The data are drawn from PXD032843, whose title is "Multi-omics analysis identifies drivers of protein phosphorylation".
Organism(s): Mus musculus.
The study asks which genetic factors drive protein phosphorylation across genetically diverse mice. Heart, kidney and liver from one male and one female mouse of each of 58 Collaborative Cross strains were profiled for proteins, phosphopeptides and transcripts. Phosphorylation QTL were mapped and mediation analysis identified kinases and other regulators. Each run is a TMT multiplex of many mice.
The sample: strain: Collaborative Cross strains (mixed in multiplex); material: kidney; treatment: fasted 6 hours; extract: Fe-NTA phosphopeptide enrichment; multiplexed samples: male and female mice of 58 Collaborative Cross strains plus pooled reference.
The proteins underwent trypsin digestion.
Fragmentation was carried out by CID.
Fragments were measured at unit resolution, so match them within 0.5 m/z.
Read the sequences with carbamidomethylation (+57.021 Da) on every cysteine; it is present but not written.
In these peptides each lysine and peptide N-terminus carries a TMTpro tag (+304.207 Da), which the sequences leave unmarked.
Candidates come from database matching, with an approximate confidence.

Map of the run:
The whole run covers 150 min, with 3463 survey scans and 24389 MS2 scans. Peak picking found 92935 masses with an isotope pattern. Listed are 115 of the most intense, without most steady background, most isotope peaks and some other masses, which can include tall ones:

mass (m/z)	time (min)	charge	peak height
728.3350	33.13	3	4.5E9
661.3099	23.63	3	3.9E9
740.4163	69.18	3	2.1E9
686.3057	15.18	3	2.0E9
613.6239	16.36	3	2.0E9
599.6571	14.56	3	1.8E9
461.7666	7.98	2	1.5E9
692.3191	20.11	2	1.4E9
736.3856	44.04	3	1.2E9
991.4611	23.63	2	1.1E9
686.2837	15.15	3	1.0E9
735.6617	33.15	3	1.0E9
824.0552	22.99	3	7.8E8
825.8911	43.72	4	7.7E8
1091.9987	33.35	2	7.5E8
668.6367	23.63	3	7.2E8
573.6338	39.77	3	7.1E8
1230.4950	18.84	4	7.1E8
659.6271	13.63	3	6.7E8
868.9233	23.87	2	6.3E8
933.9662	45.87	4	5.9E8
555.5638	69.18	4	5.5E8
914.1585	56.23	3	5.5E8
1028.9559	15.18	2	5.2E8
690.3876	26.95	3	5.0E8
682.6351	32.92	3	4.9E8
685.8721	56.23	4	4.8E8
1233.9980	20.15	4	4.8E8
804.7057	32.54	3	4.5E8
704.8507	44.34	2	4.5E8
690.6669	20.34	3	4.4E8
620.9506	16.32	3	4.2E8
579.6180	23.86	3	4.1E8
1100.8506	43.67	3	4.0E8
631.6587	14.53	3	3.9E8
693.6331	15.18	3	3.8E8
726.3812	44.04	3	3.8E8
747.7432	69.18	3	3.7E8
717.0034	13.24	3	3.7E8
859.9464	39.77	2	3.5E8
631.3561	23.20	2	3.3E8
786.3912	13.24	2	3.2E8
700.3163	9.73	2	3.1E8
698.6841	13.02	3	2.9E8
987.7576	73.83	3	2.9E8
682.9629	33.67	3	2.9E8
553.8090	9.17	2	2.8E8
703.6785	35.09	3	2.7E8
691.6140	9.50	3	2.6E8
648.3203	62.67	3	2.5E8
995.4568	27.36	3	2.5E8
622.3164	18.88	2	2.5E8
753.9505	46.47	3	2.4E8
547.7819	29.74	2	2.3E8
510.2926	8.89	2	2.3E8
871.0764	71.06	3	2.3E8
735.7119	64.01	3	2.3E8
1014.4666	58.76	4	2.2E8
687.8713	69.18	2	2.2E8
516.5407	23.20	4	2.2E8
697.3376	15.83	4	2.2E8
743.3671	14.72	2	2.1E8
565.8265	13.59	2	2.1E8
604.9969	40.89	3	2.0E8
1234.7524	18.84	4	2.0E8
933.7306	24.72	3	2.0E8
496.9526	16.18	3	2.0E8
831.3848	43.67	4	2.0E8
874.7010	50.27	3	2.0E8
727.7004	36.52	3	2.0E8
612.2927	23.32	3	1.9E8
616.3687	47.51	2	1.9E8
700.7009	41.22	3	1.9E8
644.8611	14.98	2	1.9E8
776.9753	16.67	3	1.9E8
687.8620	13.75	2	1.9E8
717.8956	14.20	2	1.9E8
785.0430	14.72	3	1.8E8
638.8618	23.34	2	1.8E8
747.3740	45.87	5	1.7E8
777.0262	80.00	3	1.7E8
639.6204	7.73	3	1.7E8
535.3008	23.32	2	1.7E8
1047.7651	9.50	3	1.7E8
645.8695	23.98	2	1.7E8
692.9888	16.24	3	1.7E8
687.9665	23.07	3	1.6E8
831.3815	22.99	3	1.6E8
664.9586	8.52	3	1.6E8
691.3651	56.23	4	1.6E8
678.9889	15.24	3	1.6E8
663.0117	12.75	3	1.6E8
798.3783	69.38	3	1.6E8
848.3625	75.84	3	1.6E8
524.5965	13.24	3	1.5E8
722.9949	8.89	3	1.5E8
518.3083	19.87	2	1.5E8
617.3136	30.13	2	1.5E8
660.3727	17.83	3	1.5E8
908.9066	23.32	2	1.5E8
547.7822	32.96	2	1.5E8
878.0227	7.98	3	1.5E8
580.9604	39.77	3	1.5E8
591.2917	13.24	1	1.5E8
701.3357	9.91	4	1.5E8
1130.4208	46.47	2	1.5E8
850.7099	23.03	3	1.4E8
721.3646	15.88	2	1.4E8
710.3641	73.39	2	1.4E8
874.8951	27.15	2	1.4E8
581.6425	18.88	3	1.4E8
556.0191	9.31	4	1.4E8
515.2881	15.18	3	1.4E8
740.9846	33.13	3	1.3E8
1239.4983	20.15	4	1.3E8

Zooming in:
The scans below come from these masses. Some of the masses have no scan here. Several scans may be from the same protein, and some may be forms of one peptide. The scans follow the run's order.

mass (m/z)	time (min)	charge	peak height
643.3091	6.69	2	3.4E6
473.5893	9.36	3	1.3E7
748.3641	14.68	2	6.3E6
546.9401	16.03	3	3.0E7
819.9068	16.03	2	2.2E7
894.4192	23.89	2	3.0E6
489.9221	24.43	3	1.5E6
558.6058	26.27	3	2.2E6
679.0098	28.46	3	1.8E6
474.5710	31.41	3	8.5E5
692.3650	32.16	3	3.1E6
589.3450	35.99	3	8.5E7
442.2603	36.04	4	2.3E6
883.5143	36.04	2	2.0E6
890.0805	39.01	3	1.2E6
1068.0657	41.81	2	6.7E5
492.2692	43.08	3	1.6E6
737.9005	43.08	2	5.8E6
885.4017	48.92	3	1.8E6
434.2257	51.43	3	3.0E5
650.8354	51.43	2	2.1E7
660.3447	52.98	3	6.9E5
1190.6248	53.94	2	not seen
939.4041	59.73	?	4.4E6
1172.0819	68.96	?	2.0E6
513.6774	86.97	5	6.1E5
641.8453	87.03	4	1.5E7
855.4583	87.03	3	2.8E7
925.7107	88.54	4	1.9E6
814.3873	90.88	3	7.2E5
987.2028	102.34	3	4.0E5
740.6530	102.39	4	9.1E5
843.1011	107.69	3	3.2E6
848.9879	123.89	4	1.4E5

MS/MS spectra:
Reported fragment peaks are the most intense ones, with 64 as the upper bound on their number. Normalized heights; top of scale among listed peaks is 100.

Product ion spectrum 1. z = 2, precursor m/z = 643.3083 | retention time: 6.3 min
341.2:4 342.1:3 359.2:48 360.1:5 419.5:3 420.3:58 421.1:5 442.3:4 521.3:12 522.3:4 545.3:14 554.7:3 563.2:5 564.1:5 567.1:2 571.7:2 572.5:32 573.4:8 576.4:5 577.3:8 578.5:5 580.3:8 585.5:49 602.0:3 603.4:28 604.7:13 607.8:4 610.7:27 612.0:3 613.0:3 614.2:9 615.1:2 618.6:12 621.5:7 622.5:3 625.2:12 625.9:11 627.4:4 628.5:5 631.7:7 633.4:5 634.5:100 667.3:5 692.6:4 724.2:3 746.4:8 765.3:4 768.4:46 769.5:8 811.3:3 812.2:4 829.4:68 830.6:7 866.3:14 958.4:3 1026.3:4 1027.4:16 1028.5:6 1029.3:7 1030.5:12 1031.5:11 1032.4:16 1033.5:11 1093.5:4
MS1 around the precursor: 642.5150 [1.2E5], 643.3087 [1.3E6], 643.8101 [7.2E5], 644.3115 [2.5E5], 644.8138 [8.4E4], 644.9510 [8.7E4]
Peptide: DTPQT(ph)PSR (confidence 95%)
Source protein: Serine/arginine repetitive matrix protein 2 (Srrm2, Q8BTI8)
Annotated peaks:
| m/z | ion |
|---|---|
| 634.5 | precursor-H2O++ |
| 829.4 | b5-H3PO4 |
| 420.3 | b1 |
| 359.2 | y3 |
| 768.4 | y7-H3PO4 |
| 866.3 | y7 |
| 521.3 | b2 |
| 618.6 | b3 |
| 769.5 | y7-H3PO4 M+1 |
| 746.4 | b4 |
| 667.3 | y6-H3PO4 |
| 360.1 | y3 M+1 |
| 421.1 | b1 M+1 |
| 765.3 | y6 |
| 1093.5 | b7-H2O |
| 341.2 | y3-H2O |
| 442.3 | y4-H3PO4 |

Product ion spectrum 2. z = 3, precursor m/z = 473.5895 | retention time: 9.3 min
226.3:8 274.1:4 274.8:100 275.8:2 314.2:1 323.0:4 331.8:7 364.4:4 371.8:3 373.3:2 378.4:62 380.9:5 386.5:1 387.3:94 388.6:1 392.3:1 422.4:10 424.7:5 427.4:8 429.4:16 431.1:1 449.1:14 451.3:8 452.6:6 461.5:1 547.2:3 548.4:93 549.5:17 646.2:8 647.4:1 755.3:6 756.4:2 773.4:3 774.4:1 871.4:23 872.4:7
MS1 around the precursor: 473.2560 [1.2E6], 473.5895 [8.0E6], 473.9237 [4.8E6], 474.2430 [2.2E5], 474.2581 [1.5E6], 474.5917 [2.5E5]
Peptide: SSS(ph)PQPK (confidence 50%); else SS(ph)SPQPK (confidence 40%)
Source protein: Serine/arginine repetitive matrix protein 2 (Srrm2, Q8BTI8) (or a close relative)
Annotated peaks for the leading candidate:
| m/z | ion |
|---|---|
| 274.8 | y2++ |
| 387.3 | y4++ or b5-H3PO4++ |
| 548.4 | y2 |
| 871.4 | b5 |
| 549.5 | y2 M+1 |
| 427.4 | b5-H2O++ |
| 646.2 | b3 |
| 451.3 | y1 |
| 226.3 | y1++ |
| 872.4 | b5 M+1 |
| 364.4 | a1 |
| 647.4 | b3 M+1 |

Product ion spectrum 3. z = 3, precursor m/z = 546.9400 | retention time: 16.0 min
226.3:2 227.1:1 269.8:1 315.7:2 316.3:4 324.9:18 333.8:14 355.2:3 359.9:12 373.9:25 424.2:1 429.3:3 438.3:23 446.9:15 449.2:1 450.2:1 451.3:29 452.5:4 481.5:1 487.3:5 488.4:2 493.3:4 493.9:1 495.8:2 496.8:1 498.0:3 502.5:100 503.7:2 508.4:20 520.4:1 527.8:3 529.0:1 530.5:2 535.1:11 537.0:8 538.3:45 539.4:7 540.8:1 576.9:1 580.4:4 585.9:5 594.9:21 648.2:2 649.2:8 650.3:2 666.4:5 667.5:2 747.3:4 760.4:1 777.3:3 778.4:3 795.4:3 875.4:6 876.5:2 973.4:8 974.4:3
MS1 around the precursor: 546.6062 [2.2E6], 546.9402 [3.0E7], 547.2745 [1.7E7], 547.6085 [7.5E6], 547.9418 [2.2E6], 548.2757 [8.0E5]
Peptide: SGMS(ph)PEQSK (confidence 99%)
Source protein: Serine/arginine repetitive matrix protein 2 (Srrm2, Q8BTI8)
Annotated peaks:
| m/z | ion |
|---|---|
| 502.5 | b7-H3PO4++ |
| 538.3 | y2 |
| 451.3 | y1 |
| 373.9 | b5-H3PO4++ |
| 438.3 | b6-H3PO4++ or y5-NH3++ |
| 594.9 | b8++ |
| 446.9 | y5++ |
| 333.8 | y3++ |
| 973.4 | b6 |
| 539.4 | y2 M+1 |
| 875.4 | b6-H3PO4 |
| 666.4 | y3 |
| 487.3 | b6++ |
| 585.9 | b8-H2O++ |
| 747.3 | b4 |
| 452.5 | y1 M+1 |
| 580.4 | b3 |
| 795.4 | y4 |
| 974.4 | b6 M+1 |
| 876.5 | b6-H3PO4 M+1 |
| 530.5 | y6++ |
| 667.5 | y3 M+1 |

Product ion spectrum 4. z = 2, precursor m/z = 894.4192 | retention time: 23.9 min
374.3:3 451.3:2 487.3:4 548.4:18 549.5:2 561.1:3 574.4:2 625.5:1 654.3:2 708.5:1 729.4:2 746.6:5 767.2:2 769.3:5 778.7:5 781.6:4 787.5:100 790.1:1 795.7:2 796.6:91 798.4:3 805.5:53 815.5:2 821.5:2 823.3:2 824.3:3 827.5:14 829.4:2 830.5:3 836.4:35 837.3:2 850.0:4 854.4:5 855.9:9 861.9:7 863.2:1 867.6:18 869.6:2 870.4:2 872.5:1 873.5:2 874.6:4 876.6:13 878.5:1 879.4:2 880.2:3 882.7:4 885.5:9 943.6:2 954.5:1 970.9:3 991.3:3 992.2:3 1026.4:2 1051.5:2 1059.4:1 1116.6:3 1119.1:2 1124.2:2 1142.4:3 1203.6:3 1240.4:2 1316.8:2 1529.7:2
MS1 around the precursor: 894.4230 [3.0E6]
Peptide: S(ph)LSGSS(ph)PCPK (confidence 85%); else S(ph)LSGS(ph)SPCPK (confidence 15%)
Source protein: Serine/arginine repetitive matrix protein 2 (Srrm2, Q8BTI8)
Annotated peaks for the leading candidate:
| m/z | ion |
|---|---|
| 787.5 | y4-H2O |
| 805.5 | y4 |
| 548.4 | y2 |
| 874.6 | y5-H3PO4 |
| 487.3 | b2-H3PO4 |
| 798.4 | b5-H2O |
| 1142.4 | b8-H3PO4 |
| 1203.6 | y8 |
| 1116.6 | y7 |
| 1316.8 | y9 |
| 654.3 | b3-H2O |
| 451.3 | y1 |
| 549.5 | y2 M+1 |
| 574.4 | b3-H3PO4 |

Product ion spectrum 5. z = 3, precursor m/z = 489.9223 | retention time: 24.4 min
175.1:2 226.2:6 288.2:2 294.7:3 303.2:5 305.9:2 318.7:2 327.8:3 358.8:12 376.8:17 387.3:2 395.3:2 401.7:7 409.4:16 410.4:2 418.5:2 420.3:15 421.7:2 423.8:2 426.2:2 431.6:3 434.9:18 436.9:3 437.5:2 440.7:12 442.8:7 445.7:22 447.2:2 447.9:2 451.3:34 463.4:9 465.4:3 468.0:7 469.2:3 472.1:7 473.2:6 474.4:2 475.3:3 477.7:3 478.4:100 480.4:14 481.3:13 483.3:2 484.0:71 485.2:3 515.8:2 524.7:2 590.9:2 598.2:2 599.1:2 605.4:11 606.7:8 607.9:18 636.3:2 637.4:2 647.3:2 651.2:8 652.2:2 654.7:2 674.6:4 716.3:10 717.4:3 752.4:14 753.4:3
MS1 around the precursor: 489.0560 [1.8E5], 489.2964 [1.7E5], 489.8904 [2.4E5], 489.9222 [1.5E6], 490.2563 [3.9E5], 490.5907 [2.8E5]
Peptide: DAPQTS(ph)PVLR (confidence 99%)
Source protein: RIKEN cDNA 2900026A02 gene (2900026A02Rik, A0A1B0GR85)
Annotated peaks:
| m/z | ion |
|---|---|
| 376.8 | y6++ |
| 409.4 | b5++ |
| 420.3 | b1 |
| 752.4 | y6 |
| 480.4 | y8-H2O++ |
| 358.8 | b4++ |
| 440.7 | y7++ |
| 716.3 | b4 |
| 651.2 | y5 |
| 753.4 | y6 M+1 |
| 717.4 | b4 M+1 |
| 327.8 | y6-H3PO4++ |
| 590.9 | b8++ |
| 652.2 | y5 M+1 |

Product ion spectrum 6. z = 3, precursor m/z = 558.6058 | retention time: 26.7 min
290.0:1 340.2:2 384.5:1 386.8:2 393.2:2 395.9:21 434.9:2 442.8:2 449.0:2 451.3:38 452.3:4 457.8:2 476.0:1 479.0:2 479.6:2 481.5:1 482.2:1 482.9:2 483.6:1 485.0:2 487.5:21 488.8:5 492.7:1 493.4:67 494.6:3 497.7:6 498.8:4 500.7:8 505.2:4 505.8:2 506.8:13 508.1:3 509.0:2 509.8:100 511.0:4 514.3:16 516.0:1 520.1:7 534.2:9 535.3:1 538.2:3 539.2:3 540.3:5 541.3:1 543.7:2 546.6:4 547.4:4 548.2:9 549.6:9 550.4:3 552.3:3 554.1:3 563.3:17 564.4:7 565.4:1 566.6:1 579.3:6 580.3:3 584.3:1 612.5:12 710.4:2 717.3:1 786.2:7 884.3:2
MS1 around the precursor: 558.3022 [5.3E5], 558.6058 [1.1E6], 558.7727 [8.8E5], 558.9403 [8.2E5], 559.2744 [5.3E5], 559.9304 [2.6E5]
Peptide: S(ph)SSAS(ph)PELK (confidence 40%); else SS(ph)SAS(ph)PELK (confidence 30%); else SSS(ph)AS(ph)PELK (confidence 25%)
Source protein: Serine/arginine repetitive matrix protein 2 (Srrm2, Q8BTI8)
Annotated peaks for the leading candidate:
| m/z | ion |
|---|---|
| 451.3 | y1 |
| 395.9 | y4++ |
| 563.3 | b8-H3PO4++ |
| 506.8 | b7-H3PO4++ |
| 612.5 | b8++ |
| 549.6 | y7-H2O++ or y7-NH3++ |
| 548.2 | b3-H3PO4 |
| 452.3 | y1 M+1 |
| 884.3 | b5 |

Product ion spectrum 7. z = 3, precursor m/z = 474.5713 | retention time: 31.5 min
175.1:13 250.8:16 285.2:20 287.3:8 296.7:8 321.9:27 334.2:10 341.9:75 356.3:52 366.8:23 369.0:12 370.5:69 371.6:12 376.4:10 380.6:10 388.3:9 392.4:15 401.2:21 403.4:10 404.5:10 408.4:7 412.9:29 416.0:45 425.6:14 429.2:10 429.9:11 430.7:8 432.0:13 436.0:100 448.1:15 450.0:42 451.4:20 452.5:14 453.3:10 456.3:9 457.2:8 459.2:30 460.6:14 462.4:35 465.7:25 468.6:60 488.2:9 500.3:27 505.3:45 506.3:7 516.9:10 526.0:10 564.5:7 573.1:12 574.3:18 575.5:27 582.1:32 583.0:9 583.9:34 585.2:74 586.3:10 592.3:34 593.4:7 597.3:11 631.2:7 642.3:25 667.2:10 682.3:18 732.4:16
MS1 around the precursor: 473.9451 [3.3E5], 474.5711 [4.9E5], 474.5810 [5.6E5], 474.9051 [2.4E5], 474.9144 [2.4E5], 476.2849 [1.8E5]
Peptide: SLSYS(ph)PVER (confidence 99%)
Source protein: Serine/arginine repetitive matrix protein 2 (Srrm2, Q8BTI8)
Annotated peaks:
| m/z | ion |
|---|---|
| 468.6 | precursor-H2O+++ |
| 416.0 | y6++ |
| 505.3 | b2 |
| 592.3 | b3 |
| 459.2 | y7++ |
| 412.9 | b5-H3PO4++ |
| 500.3 | y4 |
| 575.5 | b8-H3PO4++ |
| 574.3 | b3-H2O |
| 250.8 | y4++ |
| 175.1 | y1 |
| 334.2 | y5++ |
| 667.2 | y5 |
| 403.4 | y3 |
| 506.3 | b2 M+1 |
| 564.5 | a3 |
| 593.4 | b3 M+1 |

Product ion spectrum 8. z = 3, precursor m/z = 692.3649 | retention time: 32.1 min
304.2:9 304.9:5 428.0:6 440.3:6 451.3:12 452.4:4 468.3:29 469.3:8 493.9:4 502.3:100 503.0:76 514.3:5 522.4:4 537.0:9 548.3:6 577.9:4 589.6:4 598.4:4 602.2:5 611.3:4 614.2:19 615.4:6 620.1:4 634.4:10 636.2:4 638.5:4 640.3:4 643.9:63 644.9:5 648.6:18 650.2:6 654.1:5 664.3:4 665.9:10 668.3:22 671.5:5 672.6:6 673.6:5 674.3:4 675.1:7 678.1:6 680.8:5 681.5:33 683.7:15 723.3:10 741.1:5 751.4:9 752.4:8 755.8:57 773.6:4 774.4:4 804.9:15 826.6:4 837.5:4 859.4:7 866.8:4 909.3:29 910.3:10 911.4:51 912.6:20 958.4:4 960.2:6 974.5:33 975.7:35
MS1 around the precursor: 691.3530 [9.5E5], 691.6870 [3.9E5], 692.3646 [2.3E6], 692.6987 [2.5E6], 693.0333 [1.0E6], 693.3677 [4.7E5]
Peptide: YPVSPGS(ph)PPSDRK (confidence 85%); else YPVS(ph)PGSPPSDRK (confidence 5%); else YPVSPGSPPS(ph)DRK (confidence 5%)
Source protein: RIKEN cDNA 2900026A02 gene (2900026A02Rik, A0A1B0GR85)
Annotated peaks for the leading candidate:
| m/z | ion |
|---|---|
| 502.3 | y6++ |
| 755.8 | y11++ |
| 974.5 | b7-H3PO4 |
| 468.3 | b1 |
| 668.3 | b10-H2O++ |
| 614.2 | y8++ |
| 451.3 | y1 |
| 304.2 | y2++ |
| 751.4 | b4 |
| 469.3 | b1 M+1 |
| 440.3 | a1 |
| 452.4 | y1 M+1 |
| 664.3 | b3 |

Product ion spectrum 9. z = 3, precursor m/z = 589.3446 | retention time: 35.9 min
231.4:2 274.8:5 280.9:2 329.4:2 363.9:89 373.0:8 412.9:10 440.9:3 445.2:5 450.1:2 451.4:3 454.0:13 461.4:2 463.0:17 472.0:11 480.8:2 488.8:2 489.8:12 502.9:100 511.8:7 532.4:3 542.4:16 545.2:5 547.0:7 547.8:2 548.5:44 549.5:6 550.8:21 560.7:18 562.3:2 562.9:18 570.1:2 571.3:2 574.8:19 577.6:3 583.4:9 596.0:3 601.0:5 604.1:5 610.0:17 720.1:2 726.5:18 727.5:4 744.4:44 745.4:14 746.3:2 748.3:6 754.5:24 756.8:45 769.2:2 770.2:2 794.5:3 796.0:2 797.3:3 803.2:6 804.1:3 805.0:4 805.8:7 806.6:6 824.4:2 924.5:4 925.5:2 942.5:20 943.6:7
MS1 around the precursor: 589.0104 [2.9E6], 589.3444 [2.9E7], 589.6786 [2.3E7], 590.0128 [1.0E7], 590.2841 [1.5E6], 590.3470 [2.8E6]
Peptide: RVPS(ph)PTPVPK (confidence 98%)
Source protein: Serine/arginine repetitive matrix protein 2 (Srrm2, Q8BTI8)
Annotated peaks:
| m/z | ion |
|---|---|
| 502.9 | b6-H2O++ |
| 363.9 | b4-H3PO4++ |
| 744.4 | y4 |
| 548.5 | y2 |
| 942.5 | y6 |
| 726.5 | b4-H3PO4 or y4-H2O |
| 560.7 | b7++ or b8-H3PO4++ |
| 463.0 | b6-H3PO4++ or y6-H2O++ |
| 610.0 | b8++ |
| 542.4 | b2-H2O |
| 745.4 | y4 M+1 |
| 472.0 | y6++ |
| 412.9 | b4++ |
| 583.4 | precursor-H2O+++ |
| 943.6 | y6 M+1 |
| 549.5 | y2 M+1 |
| 604.1 | y8++ |
| 451.4 | y1 |
| 532.4 | a2 |
| 824.4 | b4 |

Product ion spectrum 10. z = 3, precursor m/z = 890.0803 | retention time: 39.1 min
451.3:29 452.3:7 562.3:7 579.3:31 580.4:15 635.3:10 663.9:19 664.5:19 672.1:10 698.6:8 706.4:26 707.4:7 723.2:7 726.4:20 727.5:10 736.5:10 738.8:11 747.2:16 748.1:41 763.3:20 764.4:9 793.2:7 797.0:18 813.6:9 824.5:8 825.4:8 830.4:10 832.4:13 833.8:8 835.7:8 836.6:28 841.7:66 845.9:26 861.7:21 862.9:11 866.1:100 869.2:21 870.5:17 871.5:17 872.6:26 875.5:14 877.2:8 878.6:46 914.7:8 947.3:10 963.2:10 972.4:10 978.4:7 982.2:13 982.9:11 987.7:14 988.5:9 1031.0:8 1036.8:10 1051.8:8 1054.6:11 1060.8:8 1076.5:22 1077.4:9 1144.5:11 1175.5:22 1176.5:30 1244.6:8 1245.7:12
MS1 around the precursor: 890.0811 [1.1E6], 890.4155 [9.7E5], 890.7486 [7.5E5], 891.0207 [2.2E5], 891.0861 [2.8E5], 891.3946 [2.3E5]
Peptide: SAGDAGPSEVS(ph)PEDDGSFQK (confidence 99%)
Source protein: RIKEN cDNA 2900026A02 gene (2900026A02Rik, A0A1B0GR85)
Annotated peaks:
| m/z | ion |
|---|---|
| 748.1 | y11-H3PO4++ |
| 579.3 | y2 |
| 451.3 | y1 |
| 706.4 | b5 |
| 1076.5 | b9 |
| 1175.5 | b10 |
| 861.7 | y12++ |
| 726.4 | y3 |
| 763.3 | b6 |
| 663.9 | y9++ |
| 797.0 | y11++ |
| 870.5 | y5 |
| 747.2 | y10++ |
| 580.4 | y2 M+1 |
| 832.4 | a7 |
| 982.2 | y15++ |
| 1054.6 | y18-H3PO4++ |
| 635.3 | b4 |
| 727.5 | y3 M+1 |
| 972.4 | b17++ |
| 672.1 | b11++ |
| 1077.4 | b9 M+1 |
| 764.4 | b6 M+1 |
| 1244.6 | b11-H3PO4 |
| 1060.8 | b19-H3PO4++ |
| 452.3 | y1 M+1 |
| 707.4 | b5 M+1 |
| 562.3 | y2-NH3 |

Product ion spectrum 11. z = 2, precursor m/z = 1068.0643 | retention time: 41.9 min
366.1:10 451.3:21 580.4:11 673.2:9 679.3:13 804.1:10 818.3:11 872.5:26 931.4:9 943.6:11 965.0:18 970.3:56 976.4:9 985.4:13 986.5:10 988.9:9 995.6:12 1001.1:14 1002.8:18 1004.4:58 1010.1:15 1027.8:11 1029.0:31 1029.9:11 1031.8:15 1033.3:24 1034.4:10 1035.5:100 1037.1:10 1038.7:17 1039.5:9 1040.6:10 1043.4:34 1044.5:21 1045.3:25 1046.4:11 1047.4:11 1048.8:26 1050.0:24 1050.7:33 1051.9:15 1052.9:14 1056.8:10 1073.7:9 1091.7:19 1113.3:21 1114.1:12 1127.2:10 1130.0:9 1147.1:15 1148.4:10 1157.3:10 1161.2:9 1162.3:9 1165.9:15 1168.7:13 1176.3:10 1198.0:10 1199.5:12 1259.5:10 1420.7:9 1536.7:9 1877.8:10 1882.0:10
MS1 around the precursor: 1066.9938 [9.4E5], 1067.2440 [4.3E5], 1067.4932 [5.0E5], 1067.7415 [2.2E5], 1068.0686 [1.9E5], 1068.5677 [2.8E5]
Peptide: RSS(ph)SELSPEVVEK (confidence 45%); else RS(ph)SSELSPEVVEK (confidence 40%); else RSSS(ph)ELSPEVVEK (confidence 10%)
Source protein: Serine/arginine repetitive matrix protein 2 (Srrm2, Q8BTI8)
Annotated peaks for the leading candidate:
| m/z | ion |
|---|---|
| 1004.4 | y6 |
| 451.3 | y1 |
| 1091.7 | y7 |
| 679.3 | y3 |
| 580.4 | y2 |
| 1259.5 | b9-H3PO4 |
| 931.4 | b5 |
| 1420.7 | y10 |

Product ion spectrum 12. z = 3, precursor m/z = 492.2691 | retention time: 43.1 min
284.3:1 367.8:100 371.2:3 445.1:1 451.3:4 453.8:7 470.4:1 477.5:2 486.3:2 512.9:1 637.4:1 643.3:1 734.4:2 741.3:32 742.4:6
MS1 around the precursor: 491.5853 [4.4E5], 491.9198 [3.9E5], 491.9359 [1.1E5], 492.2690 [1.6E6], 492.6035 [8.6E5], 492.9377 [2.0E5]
Peptide: TS(ph)PAPWK (confidence 90%); else T(ph)SPAPWK (confidence 5%)
Source protein: Serine/arginine repetitive matrix protein 2 (Srrm2, Q8BTI8)
Annotated peaks for the leading candidate:
| m/z | ion |
|---|---|
| 367.8 | y3++ |
| 741.3 | b4 |
| 742.4 | b4 M+1 |
| 451.3 | y1 |
| 734.4 | y3 |
| 643.3 | b4-H3PO4 |

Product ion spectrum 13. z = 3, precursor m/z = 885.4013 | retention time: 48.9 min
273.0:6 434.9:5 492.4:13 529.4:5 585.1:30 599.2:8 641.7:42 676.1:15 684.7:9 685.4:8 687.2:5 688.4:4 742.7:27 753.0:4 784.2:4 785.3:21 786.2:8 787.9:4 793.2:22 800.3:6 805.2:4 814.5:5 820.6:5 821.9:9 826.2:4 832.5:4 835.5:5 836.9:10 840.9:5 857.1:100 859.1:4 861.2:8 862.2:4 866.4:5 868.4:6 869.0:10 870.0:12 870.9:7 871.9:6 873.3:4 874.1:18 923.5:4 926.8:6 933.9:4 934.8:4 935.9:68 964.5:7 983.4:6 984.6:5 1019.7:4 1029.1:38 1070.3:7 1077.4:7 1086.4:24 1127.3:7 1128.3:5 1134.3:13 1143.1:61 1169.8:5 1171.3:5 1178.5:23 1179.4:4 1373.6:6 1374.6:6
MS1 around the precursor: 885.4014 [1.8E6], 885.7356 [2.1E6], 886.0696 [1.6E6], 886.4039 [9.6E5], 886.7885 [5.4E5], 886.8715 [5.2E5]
Peptide: AHNLQDGQLSDTGDLGEDIAS(ph)N (confidence 99%)
Source protein: Kinesin-like protein KIF21A (Kif21a, Q9QXL2)
Annotated peaks:
| m/z | ion |
|---|---|
| 935.9 | b15++ |
| 641.7 | b9++ |
| 585.1 | b8++ |
| 742.7 | b11++ |
| 1086.4 | b18++ |
| 1178.5 | b20++ |
| 793.2 | b12++ |
| 785.3 | y7 |
| 676.1 | b10-H2O++ |
| 492.4 | b6++ |
| 870.0 | b14-H2O++ |
| 821.9 | b13++ |
| 684.7 | b10++ |
| 786.2 | y7 M+1 |
| 599.2 | y5 |
| 1070.3 | y10 |
| 868.4 | b5 |
| 273.0 | y3-H3PO4 |
| 1374.6 | y13 M+1 |
| 800.3 | y8-H3PO4 |
| 1373.6 | y13 |
| 983.4 | b6 |
| 434.9 | b5++ |
| 687.2 | y7-H3PO4 |

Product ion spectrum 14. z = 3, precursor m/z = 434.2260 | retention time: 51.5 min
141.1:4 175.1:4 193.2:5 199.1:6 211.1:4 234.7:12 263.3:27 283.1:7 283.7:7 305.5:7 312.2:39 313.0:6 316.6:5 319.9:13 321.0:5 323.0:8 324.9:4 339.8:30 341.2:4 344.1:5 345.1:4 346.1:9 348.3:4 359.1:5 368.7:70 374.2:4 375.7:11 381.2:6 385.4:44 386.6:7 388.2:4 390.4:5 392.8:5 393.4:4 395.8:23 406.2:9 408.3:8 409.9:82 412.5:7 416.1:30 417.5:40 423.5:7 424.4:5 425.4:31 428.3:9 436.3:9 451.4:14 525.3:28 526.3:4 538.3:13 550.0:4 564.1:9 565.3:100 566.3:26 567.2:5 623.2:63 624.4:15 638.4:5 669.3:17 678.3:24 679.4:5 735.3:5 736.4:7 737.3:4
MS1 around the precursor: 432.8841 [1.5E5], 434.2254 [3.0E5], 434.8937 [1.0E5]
Peptide: MELGT(ph)PLR (confidence 99%)
Source protein: Serine/arginine repetitive matrix protein 2 (Srrm2, Q8BTI8)
Annotated peaks:
| m/z | ion |
|---|---|
| 565.3 | b2 |
| 409.9 | b5-H3PO4++ |
| 623.2 | y5 |
| 385.4 | y3 |
| 312.2 | y5++ |
| 339.8 | b3++ |
| 525.3 | y5-H3PO4 |
| 263.3 | y5-H3PO4++ |
| 678.3 | b3 |
| 624.4 | y5 M+1 |
| 319.9 | y6-H3PO4++ |
| 234.7 | y4-H3PO4++ |
| 564.1 | b7++ |
| 436.3 | b1 |
| 428.3 | precursor-H2O+++ |
| 408.3 | a1 |
| 386.6 | y3 M+1 |
| 736.4 | y6 |
| 735.3 | b4 |
| 638.4 | y6-H3PO4 |
| 679.4 | b3 M+1 |
| 526.3 | y5-H3PO4 M+1 |
| 175.1 | y1 |
| 737.3 | y6 M+1 |

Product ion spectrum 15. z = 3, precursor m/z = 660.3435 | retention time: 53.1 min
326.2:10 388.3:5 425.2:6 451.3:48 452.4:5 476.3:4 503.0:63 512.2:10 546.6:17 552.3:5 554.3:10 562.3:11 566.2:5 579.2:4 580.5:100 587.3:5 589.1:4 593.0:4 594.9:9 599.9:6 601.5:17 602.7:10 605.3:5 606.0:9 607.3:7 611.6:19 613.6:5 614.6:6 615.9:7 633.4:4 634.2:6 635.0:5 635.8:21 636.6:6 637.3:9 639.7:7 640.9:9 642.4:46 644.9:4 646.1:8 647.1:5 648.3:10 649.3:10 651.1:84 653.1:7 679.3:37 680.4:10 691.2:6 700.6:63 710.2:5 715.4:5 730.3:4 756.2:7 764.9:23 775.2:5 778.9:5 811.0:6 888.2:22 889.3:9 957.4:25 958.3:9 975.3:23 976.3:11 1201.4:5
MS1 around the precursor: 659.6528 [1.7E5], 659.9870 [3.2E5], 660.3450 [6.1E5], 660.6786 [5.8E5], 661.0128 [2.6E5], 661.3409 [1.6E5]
Peptide: SS(ph)SELSPEVVEK (confidence 50%); else SSS(ph)ELSPEVVEK (confidence 30%); else S(ph)SSELSPEVVEK (confidence 15%)
Source protein: Serine/arginine repetitive matrix protein 2 (Srrm2, Q8BTI8)
Annotated peaks for the leading candidate:
| m/z | ion |
|---|---|
| 580.5 | y2 |
| 651.1 | b9++ |
| 503.0 | y6++ |
| 700.6 | b10++ |
| 451.3 | y1 |
| 679.3 | y3 |
| 957.4 | b6-H2O |
| 764.9 | b11++ |
| 975.3 | b6 |
| 888.2 | b5 |
| 546.6 | y7++ |
| 601.5 | b8++ or b9-H3PO4++ |
| 562.3 | y2-H2O |
| 976.3 | b6 M+1 |
| 680.4 | y3 M+1 |
| 958.3 | b6-H2O M+1 |
| 889.3 | b5 M+1 |
| 646.1 | b3 |
| 775.2 | b4 |
| 452.4 | y1 M+1 |
| 552.3 | b8-H3PO4++ |
| 1201.4 | b8 |
| 647.1 | b3 M+1 |

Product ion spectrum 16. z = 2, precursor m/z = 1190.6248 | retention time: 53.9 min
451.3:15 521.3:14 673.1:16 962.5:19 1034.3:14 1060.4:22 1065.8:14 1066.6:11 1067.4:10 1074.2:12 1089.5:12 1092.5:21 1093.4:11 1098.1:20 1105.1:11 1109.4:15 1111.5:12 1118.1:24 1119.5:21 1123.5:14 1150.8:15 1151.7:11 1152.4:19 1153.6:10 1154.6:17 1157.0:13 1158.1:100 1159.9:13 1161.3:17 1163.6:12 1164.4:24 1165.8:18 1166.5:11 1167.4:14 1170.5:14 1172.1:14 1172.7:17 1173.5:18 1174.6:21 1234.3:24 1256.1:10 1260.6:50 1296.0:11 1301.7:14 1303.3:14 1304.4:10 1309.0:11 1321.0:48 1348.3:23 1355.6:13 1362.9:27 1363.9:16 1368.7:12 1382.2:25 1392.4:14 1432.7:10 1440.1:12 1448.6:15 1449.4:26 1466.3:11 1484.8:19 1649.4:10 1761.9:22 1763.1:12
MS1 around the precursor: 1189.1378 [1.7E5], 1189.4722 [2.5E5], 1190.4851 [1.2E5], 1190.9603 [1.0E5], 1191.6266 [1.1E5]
Peptide: FS(ph)PTQDRPESSTVLK (confidence 90%)
Source protein: Serine/arginine repetitive matrix protein 2 (Srrm2, Q8BTI8)
Annotated peaks:
| m/z | ion |
|---|---|
| 1321.0 | y9 |
| 1164.4 | y8 |
| 1761.9 | y13 |
| 1060.4 | b6 |
| 962.5 | b6-H3PO4 |
| 673.1 | b9-H3PO4++ |
| 451.3 | y1 |
| 521.3 | b2-H3PO4 |
| 1763.1 | y13 M+1 |

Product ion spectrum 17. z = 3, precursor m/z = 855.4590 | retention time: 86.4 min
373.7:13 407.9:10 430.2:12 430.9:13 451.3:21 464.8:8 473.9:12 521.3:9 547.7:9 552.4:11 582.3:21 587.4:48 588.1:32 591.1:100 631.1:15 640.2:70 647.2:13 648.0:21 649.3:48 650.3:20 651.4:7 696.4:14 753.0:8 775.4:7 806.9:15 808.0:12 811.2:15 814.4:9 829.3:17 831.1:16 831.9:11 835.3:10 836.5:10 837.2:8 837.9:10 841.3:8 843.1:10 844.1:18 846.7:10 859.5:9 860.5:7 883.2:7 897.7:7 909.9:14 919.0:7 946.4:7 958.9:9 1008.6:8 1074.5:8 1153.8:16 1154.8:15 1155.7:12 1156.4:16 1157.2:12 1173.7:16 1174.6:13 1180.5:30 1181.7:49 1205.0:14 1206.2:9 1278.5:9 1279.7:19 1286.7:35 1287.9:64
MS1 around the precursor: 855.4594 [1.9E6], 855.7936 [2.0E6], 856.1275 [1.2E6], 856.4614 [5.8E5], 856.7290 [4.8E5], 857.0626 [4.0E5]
Peptide: SEQPLSQVLPSLS(ph)PEHK (confidence 95%)
Source protein: Serine/arginine repetitive matrix protein 2 (Srrm2, Q8BTI8)
Annotated peaks:
| m/z | ion |
|---|---|
| 591.1 | y8-H3PO4++ or y7++ |
| 640.2 | y8++ |
| 1181.7 | y7 |
| 649.3 | b3 |
| 587.4 | b8++ |
| 1286.7 | b9 |
| 588.1 | y2 |
| 451.3 | y1 |
| 650.3 | b3 M+1 |
| 1173.7 | b8 |
| 696.4 | y9++ |
| 909.9 | y13++ or y14-H3PO4++ |
| 1174.6 | b8 M+1 |
| 407.9 | y4++ |
| 1278.5 | y8 |
| 958.9 | y14++ |
| 859.5 | b5 |
| 521.3 | b2 |
| 814.4 | y4 |
| 1074.5 | b7 |
| 1008.6 | b16-H3PO4++ |
| 841.3 | b5-H2O |
| 946.4 | b6 |
| 883.2 | y5-H3PO4 |

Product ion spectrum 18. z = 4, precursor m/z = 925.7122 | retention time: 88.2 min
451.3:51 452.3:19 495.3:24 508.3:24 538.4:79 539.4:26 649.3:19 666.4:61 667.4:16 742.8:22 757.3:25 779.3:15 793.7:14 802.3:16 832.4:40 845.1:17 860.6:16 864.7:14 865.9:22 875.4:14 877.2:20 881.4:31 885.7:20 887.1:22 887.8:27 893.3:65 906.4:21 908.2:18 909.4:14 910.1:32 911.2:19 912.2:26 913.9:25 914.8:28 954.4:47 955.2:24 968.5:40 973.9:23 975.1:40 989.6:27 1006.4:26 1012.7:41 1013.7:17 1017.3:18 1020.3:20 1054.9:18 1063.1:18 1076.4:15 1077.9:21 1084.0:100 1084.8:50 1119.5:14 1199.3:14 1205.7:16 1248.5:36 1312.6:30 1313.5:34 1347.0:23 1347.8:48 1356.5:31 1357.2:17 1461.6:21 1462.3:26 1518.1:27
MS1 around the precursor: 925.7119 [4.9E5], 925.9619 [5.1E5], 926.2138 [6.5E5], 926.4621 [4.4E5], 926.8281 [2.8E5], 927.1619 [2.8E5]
Peptide: GHTQTWPDTSS(ph)PEVMQTQVESPLLQSK (confidence 60%); else GHTQTWPDTS(ph)SPEVMQTQVESPLLQSK (confidence 15%); else GHTQTWPDT(ph)SSPEVMQTQVESPLLQSK (confidence 5%); else other (confidence 20%)
Source protein: Serine/arginine repetitive matrix protein 2 (Srrm2, Q8BTI8)
Annotated peaks for the leading candidate:
| m/z | ion |
|---|---|
| 1084.0 | b16++ |
| 538.4 | y2 |
| 666.4 | y3 |
| 451.3 | y1 |
| 954.4 | b14++ |
| 1248.5 | b19++ |
| 1356.5 | b21++ |
| 1312.6 | b20++ |
| 989.6 | y6 |
| 1518.1 | b24++ |
| 539.4 | y2 M+1 |
| 495.3 | y6++ |
| 508.3 | b6++ |
| 1347.0 | b21-H2O++ |
| 742.8 | b11-H3PO4++ |
| 1461.6 | b23++ |
| 1020.3 | b15++ |
| 452.3 | y1 M+1 |
| 649.3 | y3-NH3 |
| 667.4 | y3 M+1 |
| 1205.7 | y8 |
| 779.3 | y4 |
| 875.4 | y5-NH3 |
| 1199.3 | b19-H3PO4++ |

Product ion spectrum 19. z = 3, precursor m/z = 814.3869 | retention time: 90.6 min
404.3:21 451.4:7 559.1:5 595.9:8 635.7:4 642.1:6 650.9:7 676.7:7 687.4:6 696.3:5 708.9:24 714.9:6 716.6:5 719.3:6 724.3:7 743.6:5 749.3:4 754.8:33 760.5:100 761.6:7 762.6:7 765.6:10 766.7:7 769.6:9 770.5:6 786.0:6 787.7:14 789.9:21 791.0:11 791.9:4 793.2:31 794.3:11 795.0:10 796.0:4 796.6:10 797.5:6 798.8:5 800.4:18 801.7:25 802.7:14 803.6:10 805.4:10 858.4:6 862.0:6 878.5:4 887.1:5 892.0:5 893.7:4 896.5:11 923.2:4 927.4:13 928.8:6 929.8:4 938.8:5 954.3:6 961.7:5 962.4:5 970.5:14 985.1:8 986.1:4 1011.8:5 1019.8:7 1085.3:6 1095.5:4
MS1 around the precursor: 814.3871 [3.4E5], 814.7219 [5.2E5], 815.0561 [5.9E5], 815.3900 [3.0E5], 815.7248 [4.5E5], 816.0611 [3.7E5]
Peptide: VPGENGS(ph)PEM(ox)FLSHALAER (confidence 98%)
Source protein: Zinc fingers and homeoboxes protein 3 (Zhx3, Q8C0Q2)
Annotated peaks:
| m/z | ion |
|---|---|
| 708.9 | y12++ |
| 404.3 | b1 |
| 970.5 | y18-H3PO4++ |
| 927.4 | b7-H3PO4 |
| 896.5 | y8 |
| 985.1 | b16-H3PO4++ |
| 687.4 | b4 |
| 858.4 | b6 |
| 1085.3 | b18-H3PO4++ |
| 696.3 | y6 |

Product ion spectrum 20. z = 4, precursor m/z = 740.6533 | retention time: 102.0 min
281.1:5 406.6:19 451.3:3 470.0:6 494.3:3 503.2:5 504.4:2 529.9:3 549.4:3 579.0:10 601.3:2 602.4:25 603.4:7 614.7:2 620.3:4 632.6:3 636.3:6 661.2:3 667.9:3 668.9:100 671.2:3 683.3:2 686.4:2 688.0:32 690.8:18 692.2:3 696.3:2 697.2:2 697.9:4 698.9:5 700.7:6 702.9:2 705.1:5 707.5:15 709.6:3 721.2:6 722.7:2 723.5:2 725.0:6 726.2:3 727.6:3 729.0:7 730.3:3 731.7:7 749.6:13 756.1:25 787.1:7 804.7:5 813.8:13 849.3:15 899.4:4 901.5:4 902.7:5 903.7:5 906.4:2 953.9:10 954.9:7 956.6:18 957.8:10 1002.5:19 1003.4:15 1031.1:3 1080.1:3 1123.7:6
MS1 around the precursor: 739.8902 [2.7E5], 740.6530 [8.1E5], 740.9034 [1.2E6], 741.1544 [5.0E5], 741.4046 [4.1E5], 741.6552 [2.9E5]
Peptide: TPVLPSGPPIADPWAPSS(ph)PTRK (confidence 70%); else TPVLPSGPPIADPWAPS(ph)SPTRK (confidence 15%); else TPVLPSGPPIADPWAPSSPT(ph)RK (confidence 15%)
Source protein: Epsin-3 (Epn3, Q91W69)
Annotated peaks for the leading candidate:
| m/z | ion |
|---|---|
| 668.9 | y15+++ |
| 688.0 | y16+++ |
| 602.4 | b3 |
| 756.1 | y10++ |
| 1002.5 | y15++ |
| 956.6 | b7 |
| 849.3 | y12++ |
| 813.8 | y11++ |
| 953.9 | y14++ or y15-H3PO4++ |
| 957.8 | b7 M+1 |
| 579.0 | y7++ |
| 603.4 | b3 M+1 |
| 902.7 | b15++ |
| 1031.1 | y16++ |
| 451.3 | y1 |
| 667.9 | b11++ |
| 529.9 | y7-H3PO4++ |

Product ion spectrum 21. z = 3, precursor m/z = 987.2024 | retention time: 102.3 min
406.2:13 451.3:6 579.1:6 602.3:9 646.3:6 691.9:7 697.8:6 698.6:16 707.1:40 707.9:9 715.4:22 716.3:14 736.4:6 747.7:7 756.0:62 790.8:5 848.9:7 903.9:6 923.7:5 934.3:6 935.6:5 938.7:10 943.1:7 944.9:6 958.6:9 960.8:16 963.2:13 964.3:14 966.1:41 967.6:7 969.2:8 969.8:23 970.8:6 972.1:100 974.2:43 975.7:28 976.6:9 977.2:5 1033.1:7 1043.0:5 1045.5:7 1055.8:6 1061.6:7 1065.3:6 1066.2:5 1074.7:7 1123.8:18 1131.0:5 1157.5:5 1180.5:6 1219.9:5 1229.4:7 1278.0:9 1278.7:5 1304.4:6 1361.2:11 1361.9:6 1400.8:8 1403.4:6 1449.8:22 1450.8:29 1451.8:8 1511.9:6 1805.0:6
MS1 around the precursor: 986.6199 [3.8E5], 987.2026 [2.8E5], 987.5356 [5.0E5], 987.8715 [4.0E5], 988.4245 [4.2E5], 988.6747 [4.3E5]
Peptide: TPVLPSGPPIADPWAPSS(ph)PTRK (confidence 65%); else TPVLPSGPPIADPWAPS(ph)SPTRK (confidence 20%); else TPVLPSGPPIADPWAPSSPT(ph)RK (confidence 10%)
Source protein: Epsin-3 (Epn3, Q91W69)
Annotated peaks for the leading candidate:
| m/z | ion |
|---|---|
| 756.0 | y10++ |
| 707.1 | y10-H3PO4++ |
| 715.4 | b4 |
| 1449.8 | b12 |
| 406.2 | b1 |
| 602.3 | b3 |
| 1278.0 | y21++ |
| 848.9 | y12++ |
| 944.9 | y14-H2O++ |
| 451.3 | y1 |

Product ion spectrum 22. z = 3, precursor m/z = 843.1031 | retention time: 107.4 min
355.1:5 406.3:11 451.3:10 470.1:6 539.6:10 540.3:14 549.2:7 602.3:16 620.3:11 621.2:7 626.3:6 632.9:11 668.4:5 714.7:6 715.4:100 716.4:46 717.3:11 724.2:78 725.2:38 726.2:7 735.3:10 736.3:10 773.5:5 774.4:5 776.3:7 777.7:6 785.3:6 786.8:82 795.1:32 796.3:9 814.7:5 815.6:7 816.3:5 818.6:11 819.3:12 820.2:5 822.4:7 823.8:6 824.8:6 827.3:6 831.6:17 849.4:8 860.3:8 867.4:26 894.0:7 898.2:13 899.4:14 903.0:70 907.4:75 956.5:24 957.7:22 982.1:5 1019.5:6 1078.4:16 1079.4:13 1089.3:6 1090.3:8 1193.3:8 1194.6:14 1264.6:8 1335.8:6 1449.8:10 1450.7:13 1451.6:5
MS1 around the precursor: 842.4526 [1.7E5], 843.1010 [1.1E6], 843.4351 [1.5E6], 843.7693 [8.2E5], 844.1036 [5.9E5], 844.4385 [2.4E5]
Peptide: TPVLPSGPPIADPWAPSS(ph)PTR (confidence 70%); else TPVLPSGPPIADPWAPSSPT(ph)R (confidence 20%); else TPVLPSGPPIADPWAPS(ph)SPTR (confidence 5%)
Source protein: Epsin-3 (Epn3, Q91W69)
Annotated peaks for the leading candidate:
| m/z | ion |
|---|---|
| 715.4 | b4 |
| 786.8 | y14++ |
| 724.2 | y6 |
| 907.4 | y17++ |
| 716.4 | b4 M+1 |
| 725.2 | y6 M+1 |
| 795.1 | y7 |
| 867.4 | b14++ |
| 956.5 | b7 |
| 602.3 | b3 |
| 1078.4 | y9 |
| 899.4 | b6 |
| 540.3 | y4 |
| 1079.4 | y9 M+1 |
| 632.9 | y11++ or b10++ |
| 406.3 | b1 |
| 1449.8 | b12 |
| 539.6 | y9++ |
| 1264.6 | y11 |
| 849.4 | y16-H2O++ |
| 626.3 | y6-H3PO4 |
| 814.7 | y15++ |
| 355.1 | y3-H2O |

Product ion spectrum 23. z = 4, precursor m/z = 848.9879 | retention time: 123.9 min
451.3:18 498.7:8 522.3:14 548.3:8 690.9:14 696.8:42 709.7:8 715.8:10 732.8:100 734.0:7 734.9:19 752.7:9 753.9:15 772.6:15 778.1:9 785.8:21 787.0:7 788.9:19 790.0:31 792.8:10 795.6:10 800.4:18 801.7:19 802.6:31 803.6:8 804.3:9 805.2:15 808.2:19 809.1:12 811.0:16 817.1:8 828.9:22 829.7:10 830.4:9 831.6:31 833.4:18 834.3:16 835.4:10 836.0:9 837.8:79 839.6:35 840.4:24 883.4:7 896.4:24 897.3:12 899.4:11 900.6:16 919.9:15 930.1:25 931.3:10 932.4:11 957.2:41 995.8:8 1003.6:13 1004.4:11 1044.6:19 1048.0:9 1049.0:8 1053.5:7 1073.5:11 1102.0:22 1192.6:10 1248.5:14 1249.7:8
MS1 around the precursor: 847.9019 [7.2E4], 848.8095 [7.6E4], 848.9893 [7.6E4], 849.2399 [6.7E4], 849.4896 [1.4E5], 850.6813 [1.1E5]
Peptide: NAIS(ph)LPVIGGPQALTLPTAQAPPKPPR (confidence 95%)
Source protein: Cdc42 effector protein 2 (Cdc42ep2, Q8JZX9)
Annotated peaks:
| m/z | ion |
|---|---|
| 732.8 | y11++ |
| 837.8 | y22+++ |
| 696.8 | y17+++ |
| 839.6 | y13++ |
| 896.4 | y14++ |
| 801.7 | y4 |
| 1192.6 | b8 |
| 883.4 | b5 |

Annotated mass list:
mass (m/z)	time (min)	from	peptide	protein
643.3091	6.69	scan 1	DTPQT(ph)PSR	Srrm2
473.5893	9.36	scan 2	SSS(ph)PQPK (site uncertain)	Srrm2 (or a close relative)
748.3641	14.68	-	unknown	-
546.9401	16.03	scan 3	SGMS(ph)PEQSK	Srrm2
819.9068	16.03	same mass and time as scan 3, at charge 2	SGMS(ph)PEQSK	Srrm2
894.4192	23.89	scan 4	S(ph)LSGSS(ph)PCPK (site uncertain)	Srrm2
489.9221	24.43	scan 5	DAPQTS(ph)PVLR	RIKEN cDNA 2900026A02 gene (A0A1B0GR85)
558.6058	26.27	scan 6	S(ph)SSAS(ph)PELK (site uncertain)	Srrm2
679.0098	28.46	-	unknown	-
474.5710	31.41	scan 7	SLSYS(ph)PVER	Srrm2
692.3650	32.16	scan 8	YPVSPGS(ph)PPSDRK (site uncertain)	RIKEN cDNA 2900026A02 gene (A0A1B0GR85)
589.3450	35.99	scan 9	RVPS(ph)PTPVPK	Srrm2
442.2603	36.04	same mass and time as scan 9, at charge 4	RVPS(ph)PTPVPK	Srrm2
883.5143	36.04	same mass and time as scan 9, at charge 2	RVPS(ph)PTPVPK	Srrm2
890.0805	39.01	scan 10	SAGDAGPSEVS(ph)PEDDGSFQK	RIKEN cDNA 2900026A02 gene (A0A1B0GR85)
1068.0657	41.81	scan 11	RSS(ph)SELSPEVVEK (site uncertain)	Srrm2
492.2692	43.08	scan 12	TS(ph)PAPWK (site uncertain)	Srrm2
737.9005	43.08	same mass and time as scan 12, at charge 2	TS(ph)PAPWK (site uncertain)	Srrm2
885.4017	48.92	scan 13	AHNLQDGQLSDTGDLGEDIAS(ph)N	Kif21a
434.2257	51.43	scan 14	MELGT(ph)PLR	Srrm2
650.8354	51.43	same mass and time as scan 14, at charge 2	MELGT(ph)PLR	Srrm2
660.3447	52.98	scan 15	SS(ph)SELSPEVVEK (site uncertain)	Srrm2
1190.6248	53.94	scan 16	FS(ph)PTQDRPESSTVLK	Srrm2
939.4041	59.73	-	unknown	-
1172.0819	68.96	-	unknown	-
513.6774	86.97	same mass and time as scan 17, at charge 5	SEQPLSQVLPSLS(ph)PEHK	Srrm2
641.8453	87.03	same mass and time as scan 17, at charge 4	SEQPLSQVLPSLS(ph)PEHK	Srrm2
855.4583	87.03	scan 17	SEQPLSQVLPSLS(ph)PEHK	Srrm2
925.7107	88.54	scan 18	GHTQTWPDTSS(ph)PEVMQTQVESPLLQSK (site uncertain)	Srrm2
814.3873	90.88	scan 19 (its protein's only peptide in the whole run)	VPGENGS(ph)PEM(ox)FLSHALAER	Zhx3 (rests on one peptide)
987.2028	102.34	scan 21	TPVLPSGPPIADPWAPSS(ph)PTRK (site uncertain)	Epn3
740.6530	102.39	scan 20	TPVLPSGPPIADPWAPSS(ph)PTRK (site uncertain)	Epn3
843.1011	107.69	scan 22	TPVLPSGPPIADPWAPSS(ph)PTR (site uncertain)	Epn3
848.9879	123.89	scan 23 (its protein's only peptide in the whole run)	NAIS(ph)LPVIGGPQALTLPTAQAPPKPPR	Cdc42ep2 (rests on one peptide)

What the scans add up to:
- Scans 1, 2, 3, 4, 6, 7, 9, 11, 12, 14, 15, 16, 17 and 18: 14 peptides of Serine/arginine repetitive matrix protein 2 (Srrm2, Q8BTI8). These scans cover residues 773-782, 886-892, 951-958, 1028-1054, 1094-1102, 1150-1164, 1204-1220, 1337-1349, 1376-1384, 1424-1431, 1812-1818, 2532-2541 and 2644-2652 of its 2703 residues. 1 of the peptides could also come from a close relative.
- Scans 5, 8 and 10: 3 peptides of RIKEN cDNA 2900026A02 gene (2900026A02Rik, A0A1B0GR85). These scans cover residues 590-609, 1127-1136 and 1325-1337 of its 1767 residues.
- Scans 20, 21 and 22: 2 peptides of Epsin-3 (Epn3, Q91W69). These scans cover residues 370-391 of its 636 residues.